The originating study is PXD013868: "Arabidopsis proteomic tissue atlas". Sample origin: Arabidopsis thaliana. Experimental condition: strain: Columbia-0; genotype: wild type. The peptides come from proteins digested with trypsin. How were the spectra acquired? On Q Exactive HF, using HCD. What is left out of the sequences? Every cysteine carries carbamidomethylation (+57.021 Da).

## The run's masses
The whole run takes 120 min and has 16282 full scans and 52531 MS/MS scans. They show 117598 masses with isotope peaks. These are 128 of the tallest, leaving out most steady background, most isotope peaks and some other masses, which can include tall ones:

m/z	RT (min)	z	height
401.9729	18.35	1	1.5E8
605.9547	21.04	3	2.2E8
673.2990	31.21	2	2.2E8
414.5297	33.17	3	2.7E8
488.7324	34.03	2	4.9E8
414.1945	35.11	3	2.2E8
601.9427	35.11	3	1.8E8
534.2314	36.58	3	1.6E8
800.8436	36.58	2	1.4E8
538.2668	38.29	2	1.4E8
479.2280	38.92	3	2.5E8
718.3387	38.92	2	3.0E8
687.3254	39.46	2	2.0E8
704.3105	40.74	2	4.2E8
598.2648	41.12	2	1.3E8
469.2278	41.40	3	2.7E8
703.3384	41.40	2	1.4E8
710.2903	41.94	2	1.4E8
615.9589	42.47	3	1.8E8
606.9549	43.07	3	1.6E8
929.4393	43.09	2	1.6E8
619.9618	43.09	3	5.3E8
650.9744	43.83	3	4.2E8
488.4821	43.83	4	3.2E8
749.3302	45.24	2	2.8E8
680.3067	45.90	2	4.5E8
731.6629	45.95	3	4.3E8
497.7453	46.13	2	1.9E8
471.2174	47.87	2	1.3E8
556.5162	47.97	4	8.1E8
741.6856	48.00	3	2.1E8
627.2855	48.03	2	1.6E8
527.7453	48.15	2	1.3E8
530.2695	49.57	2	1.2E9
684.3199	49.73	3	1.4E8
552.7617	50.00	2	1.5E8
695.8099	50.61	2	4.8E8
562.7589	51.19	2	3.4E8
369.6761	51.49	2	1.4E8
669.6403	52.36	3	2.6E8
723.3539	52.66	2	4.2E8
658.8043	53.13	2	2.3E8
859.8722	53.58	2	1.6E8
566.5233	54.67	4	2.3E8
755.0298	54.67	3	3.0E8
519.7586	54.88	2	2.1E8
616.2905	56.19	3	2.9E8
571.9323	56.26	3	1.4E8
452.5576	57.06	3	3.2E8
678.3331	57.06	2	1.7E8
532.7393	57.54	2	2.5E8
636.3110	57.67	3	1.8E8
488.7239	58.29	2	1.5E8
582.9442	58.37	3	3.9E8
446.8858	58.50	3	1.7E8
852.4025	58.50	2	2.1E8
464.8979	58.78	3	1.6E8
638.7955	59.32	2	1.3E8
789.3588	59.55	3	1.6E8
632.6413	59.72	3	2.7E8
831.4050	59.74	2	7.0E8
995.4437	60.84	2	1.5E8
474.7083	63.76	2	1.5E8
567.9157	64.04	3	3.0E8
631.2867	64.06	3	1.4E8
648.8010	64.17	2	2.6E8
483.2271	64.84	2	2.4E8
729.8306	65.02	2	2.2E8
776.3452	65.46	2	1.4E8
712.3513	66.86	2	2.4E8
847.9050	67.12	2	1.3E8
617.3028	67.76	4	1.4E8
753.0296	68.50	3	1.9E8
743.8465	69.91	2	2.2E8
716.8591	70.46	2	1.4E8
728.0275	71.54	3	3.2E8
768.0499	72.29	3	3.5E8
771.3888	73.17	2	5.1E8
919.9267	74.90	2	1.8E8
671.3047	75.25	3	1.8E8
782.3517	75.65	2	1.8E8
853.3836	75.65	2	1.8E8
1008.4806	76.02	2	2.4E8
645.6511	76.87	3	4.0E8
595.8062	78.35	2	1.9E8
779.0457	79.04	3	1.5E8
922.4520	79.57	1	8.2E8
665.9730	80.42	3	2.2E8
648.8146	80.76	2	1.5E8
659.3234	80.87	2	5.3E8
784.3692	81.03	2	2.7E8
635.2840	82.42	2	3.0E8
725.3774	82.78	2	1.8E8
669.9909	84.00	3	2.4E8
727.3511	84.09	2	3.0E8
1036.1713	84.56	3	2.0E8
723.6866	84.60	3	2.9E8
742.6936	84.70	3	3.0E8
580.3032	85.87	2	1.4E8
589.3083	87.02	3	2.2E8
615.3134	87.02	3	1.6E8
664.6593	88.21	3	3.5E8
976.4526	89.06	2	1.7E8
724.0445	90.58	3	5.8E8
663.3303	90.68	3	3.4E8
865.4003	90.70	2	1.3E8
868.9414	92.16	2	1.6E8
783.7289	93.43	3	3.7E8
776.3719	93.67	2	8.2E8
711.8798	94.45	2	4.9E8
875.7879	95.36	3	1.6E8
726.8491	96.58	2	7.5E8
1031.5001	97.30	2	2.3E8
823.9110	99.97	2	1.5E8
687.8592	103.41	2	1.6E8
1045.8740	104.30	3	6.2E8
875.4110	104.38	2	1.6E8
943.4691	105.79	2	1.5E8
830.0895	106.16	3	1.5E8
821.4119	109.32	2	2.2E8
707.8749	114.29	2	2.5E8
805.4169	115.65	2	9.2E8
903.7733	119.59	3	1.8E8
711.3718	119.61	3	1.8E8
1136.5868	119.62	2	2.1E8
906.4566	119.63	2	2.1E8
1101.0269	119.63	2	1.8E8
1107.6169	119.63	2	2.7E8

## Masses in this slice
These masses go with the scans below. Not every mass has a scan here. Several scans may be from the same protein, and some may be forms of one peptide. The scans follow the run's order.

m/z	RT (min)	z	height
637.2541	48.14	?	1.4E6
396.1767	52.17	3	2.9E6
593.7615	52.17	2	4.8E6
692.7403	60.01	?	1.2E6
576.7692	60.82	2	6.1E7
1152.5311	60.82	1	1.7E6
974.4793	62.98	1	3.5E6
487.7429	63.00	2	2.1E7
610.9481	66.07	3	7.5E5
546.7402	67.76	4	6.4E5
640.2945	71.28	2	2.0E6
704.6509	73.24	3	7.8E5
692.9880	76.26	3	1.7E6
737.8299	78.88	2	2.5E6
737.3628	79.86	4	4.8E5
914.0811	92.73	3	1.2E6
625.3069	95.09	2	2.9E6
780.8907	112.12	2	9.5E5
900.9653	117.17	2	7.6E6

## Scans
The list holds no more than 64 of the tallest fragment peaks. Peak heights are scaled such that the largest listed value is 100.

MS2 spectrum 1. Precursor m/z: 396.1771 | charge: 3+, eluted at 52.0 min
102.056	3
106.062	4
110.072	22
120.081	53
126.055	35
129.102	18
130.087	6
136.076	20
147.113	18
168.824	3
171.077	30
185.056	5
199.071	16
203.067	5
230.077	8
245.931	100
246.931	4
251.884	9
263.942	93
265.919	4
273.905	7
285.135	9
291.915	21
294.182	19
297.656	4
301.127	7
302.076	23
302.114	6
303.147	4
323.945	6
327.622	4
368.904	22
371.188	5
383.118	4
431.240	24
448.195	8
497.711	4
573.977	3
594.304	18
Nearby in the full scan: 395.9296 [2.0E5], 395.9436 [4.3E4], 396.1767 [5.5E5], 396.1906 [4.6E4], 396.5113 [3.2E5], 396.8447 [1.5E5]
Peak assignments: 147.113 -> y1, 294.182 -> y2, 431.240 -> y3, 594.304 -> y4, 297.656 -> y4(2+), 371.188 -> y5(2+), 129.102 -> y1-H2O, 130.087 -> y1-NH3, 199.071 -> b2-H2O, 102.056 -> a1, 448.195 -> FYH internal, 110.072 -> imm. H, 120.081 -> imm. F, 136.076 -> imm. Y
Possible sequences:
* ESDNFYHFK - near certain, 99%

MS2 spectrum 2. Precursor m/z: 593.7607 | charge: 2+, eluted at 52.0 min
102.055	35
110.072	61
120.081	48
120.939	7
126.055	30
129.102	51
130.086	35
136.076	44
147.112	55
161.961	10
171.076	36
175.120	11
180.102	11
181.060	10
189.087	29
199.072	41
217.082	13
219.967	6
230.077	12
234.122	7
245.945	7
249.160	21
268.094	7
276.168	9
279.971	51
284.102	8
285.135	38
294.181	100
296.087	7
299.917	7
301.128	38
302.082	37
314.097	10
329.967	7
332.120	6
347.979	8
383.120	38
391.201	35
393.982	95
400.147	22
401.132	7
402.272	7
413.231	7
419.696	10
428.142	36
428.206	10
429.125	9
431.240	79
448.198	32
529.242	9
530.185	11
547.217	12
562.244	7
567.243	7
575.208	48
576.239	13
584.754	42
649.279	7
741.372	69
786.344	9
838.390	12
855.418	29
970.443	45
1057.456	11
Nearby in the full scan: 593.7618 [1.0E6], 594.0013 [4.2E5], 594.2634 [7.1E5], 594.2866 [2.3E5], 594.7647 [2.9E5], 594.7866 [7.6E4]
Same neutral mass as scan 1, at another charge and at about the same time. The peaks in common include scan 1's y1, y2 and y3.
Peak assignments: 147.112 -> y1, 294.181 -> y2, 431.240 -> y3, 741.372 -> y5, 855.418 -> y6, 428.206 -> y6(2+), 970.443 -> y7, 529.242 -> y8(2+), 217.082 -> b2, 129.102 -> y1-H2O, 130.086 -> y1-NH3, 276.168 -> y2-H2O, 413.231 -> y3-H2O, 838.390 -> y6-NH3, 419.696 -> y6-NH3(2+), 199.072 -> b2-H2O, 314.097 -> b3-H2O, 428.142 -> b4-H2O, 429.125 -> b4-NH3, 575.208 -> b5-H2O, 102.055 -> a1, 189.087 -> a2, 584.754 -> prec-H2O(2+), 230.077 -> DN internal, 285.135 -> HF internal, 301.128 -> YH internal, 448.198 -> FYH internal, 562.244 -> NFYH internal, 110.072 -> imm. H, 120.081 -> imm. F, 136.076 -> imm. Y
Possible sequences:
* ESDNFYHFK - near certain, 99%

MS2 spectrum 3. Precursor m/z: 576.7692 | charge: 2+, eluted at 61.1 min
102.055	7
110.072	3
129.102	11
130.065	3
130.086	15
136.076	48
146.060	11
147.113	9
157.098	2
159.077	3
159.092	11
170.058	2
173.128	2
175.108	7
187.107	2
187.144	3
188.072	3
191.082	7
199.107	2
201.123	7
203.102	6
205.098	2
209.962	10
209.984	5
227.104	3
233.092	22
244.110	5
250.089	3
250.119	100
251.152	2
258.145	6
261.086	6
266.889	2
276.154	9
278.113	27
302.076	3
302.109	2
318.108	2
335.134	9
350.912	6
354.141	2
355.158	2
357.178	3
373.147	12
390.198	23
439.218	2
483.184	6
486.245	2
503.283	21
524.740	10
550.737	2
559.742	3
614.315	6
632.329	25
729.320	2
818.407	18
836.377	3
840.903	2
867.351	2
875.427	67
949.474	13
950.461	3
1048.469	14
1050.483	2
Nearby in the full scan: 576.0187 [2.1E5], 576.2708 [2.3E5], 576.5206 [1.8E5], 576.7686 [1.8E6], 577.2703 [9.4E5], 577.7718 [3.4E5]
Peak assignments: 147.113 -> y1, 276.154 -> y2, 390.198 -> y3, 503.283 -> y4, 632.329 -> y5, 818.407 -> y6, 875.427 -> y7, 278.113 -> b2, 335.134 -> b3, 129.102 -> y1-H2O, 130.086 -> y1-NH3, 258.145 -> y2-H2O, 614.315 -> y5-H2O, 261.086 -> b2-NH3, 318.108 -> b3-NH3, 250.119 -> a2, 244.110 -> GW internal, 357.178 -> EIN internal, 102.055 -> imm. E, 136.076 -> imm. Y, 159.092 -> imm. W
Possible sequences:
* NYGWEINEK - near certain, 99%

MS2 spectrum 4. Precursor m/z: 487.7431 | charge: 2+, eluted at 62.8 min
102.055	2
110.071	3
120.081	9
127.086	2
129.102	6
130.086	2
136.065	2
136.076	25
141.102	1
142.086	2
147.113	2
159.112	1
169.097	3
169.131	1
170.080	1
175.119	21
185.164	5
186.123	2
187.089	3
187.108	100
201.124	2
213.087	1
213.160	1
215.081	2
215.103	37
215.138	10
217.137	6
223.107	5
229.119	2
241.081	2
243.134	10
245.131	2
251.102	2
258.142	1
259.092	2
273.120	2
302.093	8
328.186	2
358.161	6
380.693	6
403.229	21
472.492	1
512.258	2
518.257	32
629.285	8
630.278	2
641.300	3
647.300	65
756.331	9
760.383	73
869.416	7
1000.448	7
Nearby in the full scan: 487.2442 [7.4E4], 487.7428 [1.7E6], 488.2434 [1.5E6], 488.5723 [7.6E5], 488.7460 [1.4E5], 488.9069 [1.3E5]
Peak assignments: 175.119 -> y1, 403.229 -> y3, 518.257 -> y4, 647.300 -> y5, 760.383 -> y6, 380.693 -> y6(2+), 215.103 -> b2, 328.186 -> b3, 273.120 -> y2-NH3, 629.285 -> y5-H2O, 630.278 -> y5-NH3, 187.108 -> a2, 185.164 -> VI-CO internal, 201.124 -> DL-CO internal, 213.160 -> VI internal, 215.138 -> IE-CO internal, 229.119 -> DL internal, 243.134 -> IE internal, 358.161 -> IED internal, 102.055 -> imm. E
Possible sequences:
* DVIEDLDR - near certain, 99%
Likely co-fragmented peptide: YSVIMIDEAHER, 3+, precursor 488.24. Ions: 251.102 -> b2, 512.258 -> y4, 641.300 -> y5, 756.331 -> y6, 869.416 -> y7, 1000.448 -> y8

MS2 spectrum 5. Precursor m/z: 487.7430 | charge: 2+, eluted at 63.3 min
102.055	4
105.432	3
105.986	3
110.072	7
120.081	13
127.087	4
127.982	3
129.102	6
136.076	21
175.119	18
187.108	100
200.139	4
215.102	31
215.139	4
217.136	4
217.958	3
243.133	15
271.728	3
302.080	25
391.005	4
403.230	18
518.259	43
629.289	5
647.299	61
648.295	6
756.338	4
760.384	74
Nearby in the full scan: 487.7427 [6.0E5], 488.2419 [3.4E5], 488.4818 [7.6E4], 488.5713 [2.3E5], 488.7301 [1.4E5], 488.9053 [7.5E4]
The same precursor as scan 4. Recurring here: scan 4's b2, y1, y3, y4, y5 and y6.
Peak assignments: 175.119 -> y1, 403.230 -> y3, 518.259 -> y4, 647.299 -> y5, 760.384 -> y6, 215.102 -> b2, 629.289 -> y5-H2O, 187.108 -> a2, 215.139 -> IE-CO internal, 243.133 -> IE internal, 102.055 -> imm. E
Possible sequences:
* DVIEDLDR - near certain, 99%

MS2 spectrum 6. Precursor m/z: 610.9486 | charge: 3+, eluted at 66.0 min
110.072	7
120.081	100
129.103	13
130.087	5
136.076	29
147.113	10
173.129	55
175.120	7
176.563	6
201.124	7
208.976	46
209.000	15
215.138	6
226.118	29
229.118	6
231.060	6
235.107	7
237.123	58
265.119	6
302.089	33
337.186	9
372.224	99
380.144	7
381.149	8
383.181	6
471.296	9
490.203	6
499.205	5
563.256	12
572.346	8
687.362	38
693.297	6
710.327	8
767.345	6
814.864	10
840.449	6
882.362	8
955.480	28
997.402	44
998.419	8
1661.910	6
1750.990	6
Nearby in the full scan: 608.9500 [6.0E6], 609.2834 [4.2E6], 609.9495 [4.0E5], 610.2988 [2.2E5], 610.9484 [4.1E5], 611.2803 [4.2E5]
Peak assignments: 147.113 -> y1, 372.224 -> y3, 471.296 -> y4, 572.346 -> y5, 687.362 -> y6, 563.256 -> b4, 710.327 -> b5, 767.345 -> b6, 882.362 -> b7, 997.402 -> b8, 499.205 -> b8(2+), 129.103 -> y1-H2O, 130.087 -> y1-NH3, 693.297 -> b5-NH3, 490.203 -> b8-H2O(2+), 173.129 -> TV-CO internal, 201.124 -> TV internal, 226.118 -> PQ internal, 231.060 -> DD internal, 120.081 -> imm. F, 136.076 -> imm. Y
Possible sequences:
* QRYDFGDDFDTVPQK - near certain, 99%

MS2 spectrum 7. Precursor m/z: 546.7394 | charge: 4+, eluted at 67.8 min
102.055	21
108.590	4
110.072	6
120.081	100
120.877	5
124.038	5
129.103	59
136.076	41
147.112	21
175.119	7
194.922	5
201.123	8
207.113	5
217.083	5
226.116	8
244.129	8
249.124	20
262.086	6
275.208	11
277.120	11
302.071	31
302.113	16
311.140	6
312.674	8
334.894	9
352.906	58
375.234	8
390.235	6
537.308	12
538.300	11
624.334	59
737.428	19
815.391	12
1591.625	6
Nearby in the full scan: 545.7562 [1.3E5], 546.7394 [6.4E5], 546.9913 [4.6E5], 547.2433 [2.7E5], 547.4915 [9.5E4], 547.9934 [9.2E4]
Peak assignments: 147.112 -> y1, 275.208 -> y2, 390.235 -> y3, 537.308 -> y4, 624.334 -> y5, 312.674 -> y5(2+), 737.428 -> y6, 262.086 -> b3, 129.103 -> y1-H2O, 201.123 -> LS internal, 217.083 -> SE internal, 244.129 -> DK internal, 249.124 -> FE-CO internal, 277.120 -> FE internal, 311.140 -> YF internal, 102.055 -> imm. E, 120.081 -> imm. F, 136.076 -> imm. Y
Possible sequences:
* GGM[Oxidation]DDDGKSEYFELSFDKK - very likely, 90%

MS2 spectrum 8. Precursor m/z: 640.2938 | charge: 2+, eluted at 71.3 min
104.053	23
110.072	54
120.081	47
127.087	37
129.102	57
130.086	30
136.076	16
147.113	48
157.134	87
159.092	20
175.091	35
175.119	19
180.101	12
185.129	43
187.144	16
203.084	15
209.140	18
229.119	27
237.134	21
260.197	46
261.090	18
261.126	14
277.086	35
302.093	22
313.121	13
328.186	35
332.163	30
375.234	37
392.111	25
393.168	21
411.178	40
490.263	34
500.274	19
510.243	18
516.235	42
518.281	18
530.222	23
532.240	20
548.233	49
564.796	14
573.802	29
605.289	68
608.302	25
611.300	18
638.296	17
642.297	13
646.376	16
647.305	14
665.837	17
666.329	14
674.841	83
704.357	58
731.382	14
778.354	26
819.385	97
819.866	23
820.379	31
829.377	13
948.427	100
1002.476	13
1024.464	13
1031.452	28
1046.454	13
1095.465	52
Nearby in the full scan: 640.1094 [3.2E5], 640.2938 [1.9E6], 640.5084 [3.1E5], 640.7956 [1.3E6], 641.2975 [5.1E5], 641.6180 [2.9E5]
Peak assignments: 175.119 -> y1, 375.234 -> y3, 490.263 -> y4, 605.289 -> y5, 704.357 -> y6, 819.385 -> y7, 948.427 -> y8, 1095.465 -> y9, 548.233 -> y9(2+), 185.129 -> b2, 332.163 -> b3, 516.235 -> y9-CH4SO(2+), 611.300 -> b6-CH4SO, 157.134 -> a2, 392.111 -> M[Oxidation]ED internal, 104.053 -> imm. M
Possible sequences:
* ALM[Oxidation]EDVDDSLR - near certain, 99%

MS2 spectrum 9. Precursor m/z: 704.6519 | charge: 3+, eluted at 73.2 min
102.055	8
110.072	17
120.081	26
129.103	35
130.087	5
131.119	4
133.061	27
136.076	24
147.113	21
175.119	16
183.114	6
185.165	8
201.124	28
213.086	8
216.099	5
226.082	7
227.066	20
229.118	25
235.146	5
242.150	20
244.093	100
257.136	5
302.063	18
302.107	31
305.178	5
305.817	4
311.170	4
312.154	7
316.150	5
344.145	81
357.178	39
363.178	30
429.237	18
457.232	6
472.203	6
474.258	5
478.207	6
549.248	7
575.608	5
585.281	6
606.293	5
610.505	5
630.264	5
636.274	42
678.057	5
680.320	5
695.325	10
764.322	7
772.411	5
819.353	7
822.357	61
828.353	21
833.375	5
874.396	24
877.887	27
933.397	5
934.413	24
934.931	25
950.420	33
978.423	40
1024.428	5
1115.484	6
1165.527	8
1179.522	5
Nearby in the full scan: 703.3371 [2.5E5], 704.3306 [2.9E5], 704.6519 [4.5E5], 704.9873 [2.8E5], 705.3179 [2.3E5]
Peak assignments: 147.113 -> y1, 978.423 -> y9, 1115.484 -> y10, 828.353 -> y14(2+), 877.887 -> y15(2+), 244.093 -> b2, 357.178 -> b3, 585.281 -> b5, 129.103 -> y1-H2O, 130.087 -> y1-NH3, 819.353 -> y14-H2O(2+), 226.082 -> b2-H2O, 227.066 -> b2-NH3, 216.099 -> a2, 549.248 -> TYFH internal, 102.055 -> imm. E, 110.072 -> imm. H, 120.081 -> imm. F, 136.076 -> imm. Y
Possible sequences:
* DQLVETYFHPDNMSSAEK isolated at M+1 - very likely, 90%

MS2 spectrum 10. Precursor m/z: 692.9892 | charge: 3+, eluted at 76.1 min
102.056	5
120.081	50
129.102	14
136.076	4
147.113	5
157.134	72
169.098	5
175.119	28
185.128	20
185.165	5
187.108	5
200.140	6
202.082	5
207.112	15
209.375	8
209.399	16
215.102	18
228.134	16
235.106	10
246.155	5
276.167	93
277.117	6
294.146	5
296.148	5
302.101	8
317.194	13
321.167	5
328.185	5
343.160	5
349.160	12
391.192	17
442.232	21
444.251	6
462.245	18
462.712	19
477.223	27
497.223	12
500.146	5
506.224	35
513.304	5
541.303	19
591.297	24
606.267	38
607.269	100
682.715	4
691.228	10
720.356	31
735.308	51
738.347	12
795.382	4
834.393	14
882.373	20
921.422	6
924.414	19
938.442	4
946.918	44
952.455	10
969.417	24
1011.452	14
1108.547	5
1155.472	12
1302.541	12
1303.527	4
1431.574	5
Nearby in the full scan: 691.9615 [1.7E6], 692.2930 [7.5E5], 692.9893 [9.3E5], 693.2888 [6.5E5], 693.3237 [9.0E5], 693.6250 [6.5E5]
Peak assignments: 175.119 -> y1, 246.155 -> y2, 317.194 -> y3, 477.223 -> y4, 606.267 -> y5, 735.308 -> y6, 882.373 -> y7, 969.417 -> y8, 1155.472 -> y10, 1302.541 -> y11, 1431.574 -> y12, 946.918 -> y17(2+), 185.128 -> b2, 1108.547 -> b11, 157.134 -> a2, 349.160 -> PGGH internal, 462.245 -> PGGHL internal, 102.056 -> imm. E, 120.081 -> imm. F
Possible sequences:
* ALPGGHLEFGESFEECAAR - near certain, 99%

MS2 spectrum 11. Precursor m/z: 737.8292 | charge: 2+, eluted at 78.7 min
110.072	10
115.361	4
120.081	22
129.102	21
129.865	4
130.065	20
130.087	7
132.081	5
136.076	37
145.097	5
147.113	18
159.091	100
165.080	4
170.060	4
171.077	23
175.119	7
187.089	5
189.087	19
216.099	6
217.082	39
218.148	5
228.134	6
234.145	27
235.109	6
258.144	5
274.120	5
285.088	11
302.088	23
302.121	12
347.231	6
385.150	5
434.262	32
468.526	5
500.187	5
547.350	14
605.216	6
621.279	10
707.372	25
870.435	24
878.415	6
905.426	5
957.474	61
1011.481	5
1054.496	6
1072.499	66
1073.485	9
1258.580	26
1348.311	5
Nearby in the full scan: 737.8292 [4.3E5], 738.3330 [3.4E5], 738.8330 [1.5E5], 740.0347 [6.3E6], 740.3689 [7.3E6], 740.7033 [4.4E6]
Peak assignments: 147.113 -> y1, 234.145 -> y2, 347.231 -> y3, 434.262 -> y4, 547.350 -> y5, 707.372 -> y6, 870.435 -> y7, 957.474 -> y8, 1072.499 -> y9, 1258.580 -> y10, 217.082 -> b2, 605.216 -> b5, 129.102 -> y1-H2O, 130.087 -> y1-NH3, 1054.496 -> y9-H2O, 621.279 -> y10-NH3(2+), 385.150 -> b3-H2O, 189.087 -> a2, 136.076 -> imm. Y, 159.091 -> imm. W
Possible sequences:
* TDWDSYCLSLSK - near certain, 99%

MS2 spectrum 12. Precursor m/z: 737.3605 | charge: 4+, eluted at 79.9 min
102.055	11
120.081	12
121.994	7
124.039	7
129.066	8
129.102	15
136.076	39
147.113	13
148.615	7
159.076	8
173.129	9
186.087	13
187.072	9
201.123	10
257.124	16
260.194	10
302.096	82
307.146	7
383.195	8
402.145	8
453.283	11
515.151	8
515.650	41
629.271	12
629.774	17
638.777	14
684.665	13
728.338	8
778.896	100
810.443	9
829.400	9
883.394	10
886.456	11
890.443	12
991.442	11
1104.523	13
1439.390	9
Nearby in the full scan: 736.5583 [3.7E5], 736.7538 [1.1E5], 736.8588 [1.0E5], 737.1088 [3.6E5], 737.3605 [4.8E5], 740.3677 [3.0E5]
Peak assignments: nothing assigned
Possible sequences: unknown

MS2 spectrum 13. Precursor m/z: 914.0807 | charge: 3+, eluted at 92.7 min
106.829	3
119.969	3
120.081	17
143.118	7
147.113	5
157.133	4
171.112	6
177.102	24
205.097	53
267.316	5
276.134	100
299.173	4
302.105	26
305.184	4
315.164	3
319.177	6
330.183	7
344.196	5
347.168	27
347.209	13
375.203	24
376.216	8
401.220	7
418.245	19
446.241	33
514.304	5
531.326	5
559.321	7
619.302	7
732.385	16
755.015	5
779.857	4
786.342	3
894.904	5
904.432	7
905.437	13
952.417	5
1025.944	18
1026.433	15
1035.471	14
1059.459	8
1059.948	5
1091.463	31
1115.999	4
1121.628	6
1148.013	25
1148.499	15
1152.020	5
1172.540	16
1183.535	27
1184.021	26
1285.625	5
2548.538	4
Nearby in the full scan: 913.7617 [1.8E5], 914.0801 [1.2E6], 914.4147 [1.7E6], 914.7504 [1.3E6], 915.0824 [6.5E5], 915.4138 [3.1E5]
Peak assignments: 147.113 -> y1, 305.184 -> y3, 376.216 -> y4, 619.302 -> y7, 732.385 -> y8, 904.432 -> y10, 1035.471 -> y11, 1172.540 -> y12, 1285.625 -> y13, 779.857 -> y16(2+), 894.904 -> y18(2+), 1025.944 -> y20(2+), 1091.463 -> y21(2+), 1148.013 -> y22(2+), 1183.535 -> y23(2+), 205.097 -> b2, 276.134 -> b3, 375.203 -> b4, 446.241 -> b5, 559.321 -> b6, 952.417 -> b9, 1059.459 -> y21-CH4SO(2+), 1115.999 -> y22-CH4SO(2+), 177.102 -> a2, 347.209 -> a4, 418.245 -> a5, 531.326 -> a6, 143.118 -> AV-CO internal, 171.112 -> AV internal, 120.081 -> imm. F
Possible sequences:
* GFAVAIMM[Oxidation]DTEGSEIHMGDLGGEASAK - very likely, 90%
* GFAVAIM[Oxidation]MDTEGSEIHMGDLGGEASAK - long shot, 5%

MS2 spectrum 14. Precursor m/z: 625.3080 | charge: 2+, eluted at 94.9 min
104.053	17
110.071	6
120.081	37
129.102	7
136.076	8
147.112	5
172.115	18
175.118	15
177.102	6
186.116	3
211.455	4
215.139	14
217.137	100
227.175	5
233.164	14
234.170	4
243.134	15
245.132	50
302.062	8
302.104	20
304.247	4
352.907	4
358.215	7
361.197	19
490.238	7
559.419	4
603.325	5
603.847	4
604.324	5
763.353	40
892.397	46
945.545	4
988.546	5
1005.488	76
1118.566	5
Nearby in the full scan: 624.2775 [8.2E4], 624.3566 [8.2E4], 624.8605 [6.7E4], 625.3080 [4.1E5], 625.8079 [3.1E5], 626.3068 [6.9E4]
Peak assignments: 175.118 -> y1, 361.197 -> y2, 490.238 -> y3, 603.325 -> y4, 763.353 -> y5, 892.397 -> y6, 1005.488 -> y7, 1118.566 -> y8, 245.132 -> b2, 358.215 -> b3, 217.137 -> a2, 215.139 -> LE-CO internal, 227.175 -> LL internal, 243.134 -> LE internal, 104.053 -> imm. M
Possible sequences:
* MLLECLEWR - near certain, 99%

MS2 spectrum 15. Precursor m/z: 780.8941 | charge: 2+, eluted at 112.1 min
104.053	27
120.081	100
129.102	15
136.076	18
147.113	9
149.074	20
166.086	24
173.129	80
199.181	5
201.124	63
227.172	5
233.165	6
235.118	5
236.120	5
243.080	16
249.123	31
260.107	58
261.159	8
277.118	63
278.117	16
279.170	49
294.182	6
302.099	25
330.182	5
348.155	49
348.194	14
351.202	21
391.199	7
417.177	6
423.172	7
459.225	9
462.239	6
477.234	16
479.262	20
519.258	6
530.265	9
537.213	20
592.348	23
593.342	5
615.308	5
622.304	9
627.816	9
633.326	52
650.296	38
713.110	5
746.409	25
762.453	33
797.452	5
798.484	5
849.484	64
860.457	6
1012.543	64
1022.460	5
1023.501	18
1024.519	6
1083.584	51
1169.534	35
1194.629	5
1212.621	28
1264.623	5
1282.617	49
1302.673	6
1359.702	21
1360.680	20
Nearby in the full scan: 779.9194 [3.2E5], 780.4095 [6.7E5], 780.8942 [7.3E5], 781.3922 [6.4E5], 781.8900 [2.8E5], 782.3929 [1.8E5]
Peak assignments: 166.086 -> y1, 279.170 -> y2, 260.107 -> b2, 423.172 -> b3, 537.213 -> b4, 650.296 -> b5, 1022.460 -> b8, 1169.534 -> b9, 1282.617 -> b10, 261.159 -> y2-H2O, 243.080 -> b2-NH3, 622.304 -> a5, 391.199 -> YNI internal, 519.258 -> QYNI internal, 104.053 -> imm. M, 120.081 -> imm. F, 136.076 -> imm. Y
Possible sequences:
* MQYNIKEDFLIF - near certain, 99%
Likely co-fragmented peptide: SIFEAYSGILQGFK, 2+, precursor 780.41. Ions: 147.113 -> y1, 201.124 -> b2, 294.182 -> y2, 348.194 -> b3, 351.202 -> y3, 477.234 -> b4, 479.262 -> y4, 592.348 -> y5, 762.453 -> y7, 849.484 -> y8, 1012.543 -> y9, 1083.584 -> y10, 1212.621 -> y11, 1359.702 -> y12

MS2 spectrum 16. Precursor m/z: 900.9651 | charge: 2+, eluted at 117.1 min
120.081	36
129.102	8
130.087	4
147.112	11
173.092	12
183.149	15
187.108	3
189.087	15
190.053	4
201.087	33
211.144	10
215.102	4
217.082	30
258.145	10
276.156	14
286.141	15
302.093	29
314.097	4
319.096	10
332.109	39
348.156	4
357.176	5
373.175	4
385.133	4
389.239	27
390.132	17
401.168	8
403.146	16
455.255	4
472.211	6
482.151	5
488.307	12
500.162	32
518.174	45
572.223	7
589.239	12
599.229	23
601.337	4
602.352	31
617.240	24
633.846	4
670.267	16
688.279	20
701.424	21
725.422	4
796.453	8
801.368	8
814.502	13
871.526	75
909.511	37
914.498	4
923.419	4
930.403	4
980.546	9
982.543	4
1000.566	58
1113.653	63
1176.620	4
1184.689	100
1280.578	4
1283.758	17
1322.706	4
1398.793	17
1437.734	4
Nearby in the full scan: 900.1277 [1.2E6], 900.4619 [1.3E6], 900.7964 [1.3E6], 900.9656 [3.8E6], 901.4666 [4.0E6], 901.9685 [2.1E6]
Peak assignments: 147.112 -> y1, 276.156 -> y2, 389.239 -> y3, 488.307 -> y4, 602.352 -> y5, 701.424 -> y6, 814.502 -> y7, 871.526 -> y8, 1000.566 -> y9, 1113.653 -> y10, 1184.689 -> y11, 1283.758 -> y12, 1398.793 -> y13, 217.082 -> b2, 332.109 -> b3, 403.146 -> b4, 518.174 -> b5, 617.240 -> b6, 688.279 -> b7, 801.368 -> b8, 930.403 -> b9, 129.102 -> y1-H2O, 130.087 -> y1-NH3, 258.145 -> y2-H2O, 314.097 -> b3-H2O, 385.133 -> b4-H2O, 500.162 -> b5-H2O, 599.229 -> b6-H2O, 670.267 -> b7-H2O, 189.087 -> a2, 187.108 -> DV-CO internal, 215.102 -> DV internal, 286.141 -> ADV internal, 357.176 -> ADVA internal, 401.168 -> DADV internal
Possible sequences:
* SEDADVALEGLVNVLEK - near certain, 99%

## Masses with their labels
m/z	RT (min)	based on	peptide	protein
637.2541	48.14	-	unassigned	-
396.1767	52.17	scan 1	ESDNFYHFK	NIA2
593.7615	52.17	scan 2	ESDNFYHFK	NIA2
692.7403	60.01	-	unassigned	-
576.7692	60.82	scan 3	NYGWEINEK	At3g24170
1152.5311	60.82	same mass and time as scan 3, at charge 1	NYGWEINEK	At3g24170
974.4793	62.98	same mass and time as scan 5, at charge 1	DVIEDLDR	At5g17760
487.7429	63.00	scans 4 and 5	DVIEDLDR	At5g17760
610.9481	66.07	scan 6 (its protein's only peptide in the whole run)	QRYDFGDDFDTVPQK	CSN3 (rests on one peptide)
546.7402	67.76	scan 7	GGM[Oxidation]DDDGKSEYFELSFDKK	At5g17760
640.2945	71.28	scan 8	ALM[Oxidation]EDVDDSLR	F14J16.8 (Q9LG29)
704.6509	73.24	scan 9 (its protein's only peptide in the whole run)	DQLVETYFHPDNMSSAEK isolated at M+1	Small ribosomal subunit protein uS15c (A0A7G2E4H0) (rests on one peptide)
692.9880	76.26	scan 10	ALPGGHLEFGESFEECAAR	NUDT1
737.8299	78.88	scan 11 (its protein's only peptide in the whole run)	TDWDSYCLSLSK	Small ribosomal subunit protein uS15c (A0A7G2E4H0) (rests on one peptide)
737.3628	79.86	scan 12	unassigned	-
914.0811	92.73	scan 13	GFAVAIMM[Oxidation]DTEGSEIHMGDLGGEASAK (site uncertain)	PKP1
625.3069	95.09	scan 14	MLLECLEWR	F14J16.8 (Q9LG29)
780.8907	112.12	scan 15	MQYNIKEDFLIF	NIA2
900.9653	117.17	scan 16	SEDADVALEGLVNVLEK	At5g17760

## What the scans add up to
- Scans 1, 2 and 15: 2 peptides of Nitrate reductase [NADH] 2 (NIA2, P11035). These scans cover residues 323-331 and 906-917 of its 917 residues.
- Scans 4, 5, 7 and 16: 3 peptides of AAA-ATPase At5g17760 (At5g17760, Q9FN75). These scans cover residues 152-170, 230-237 and 439-455 of its 505 residues.
- Scans 8 and 14: 2 peptides of F14J16.8 (Q9LG29). These scans cover residues 14-24 and 75-83 of its 344 residues.
- Scans 9 and 11: 2 peptides of Small ribosomal subunit protein uS15c (AT9943_LOCUS6027, A0A7G2E4H0). These scans cover residues 309-326 and 394-405 of its 416 residues.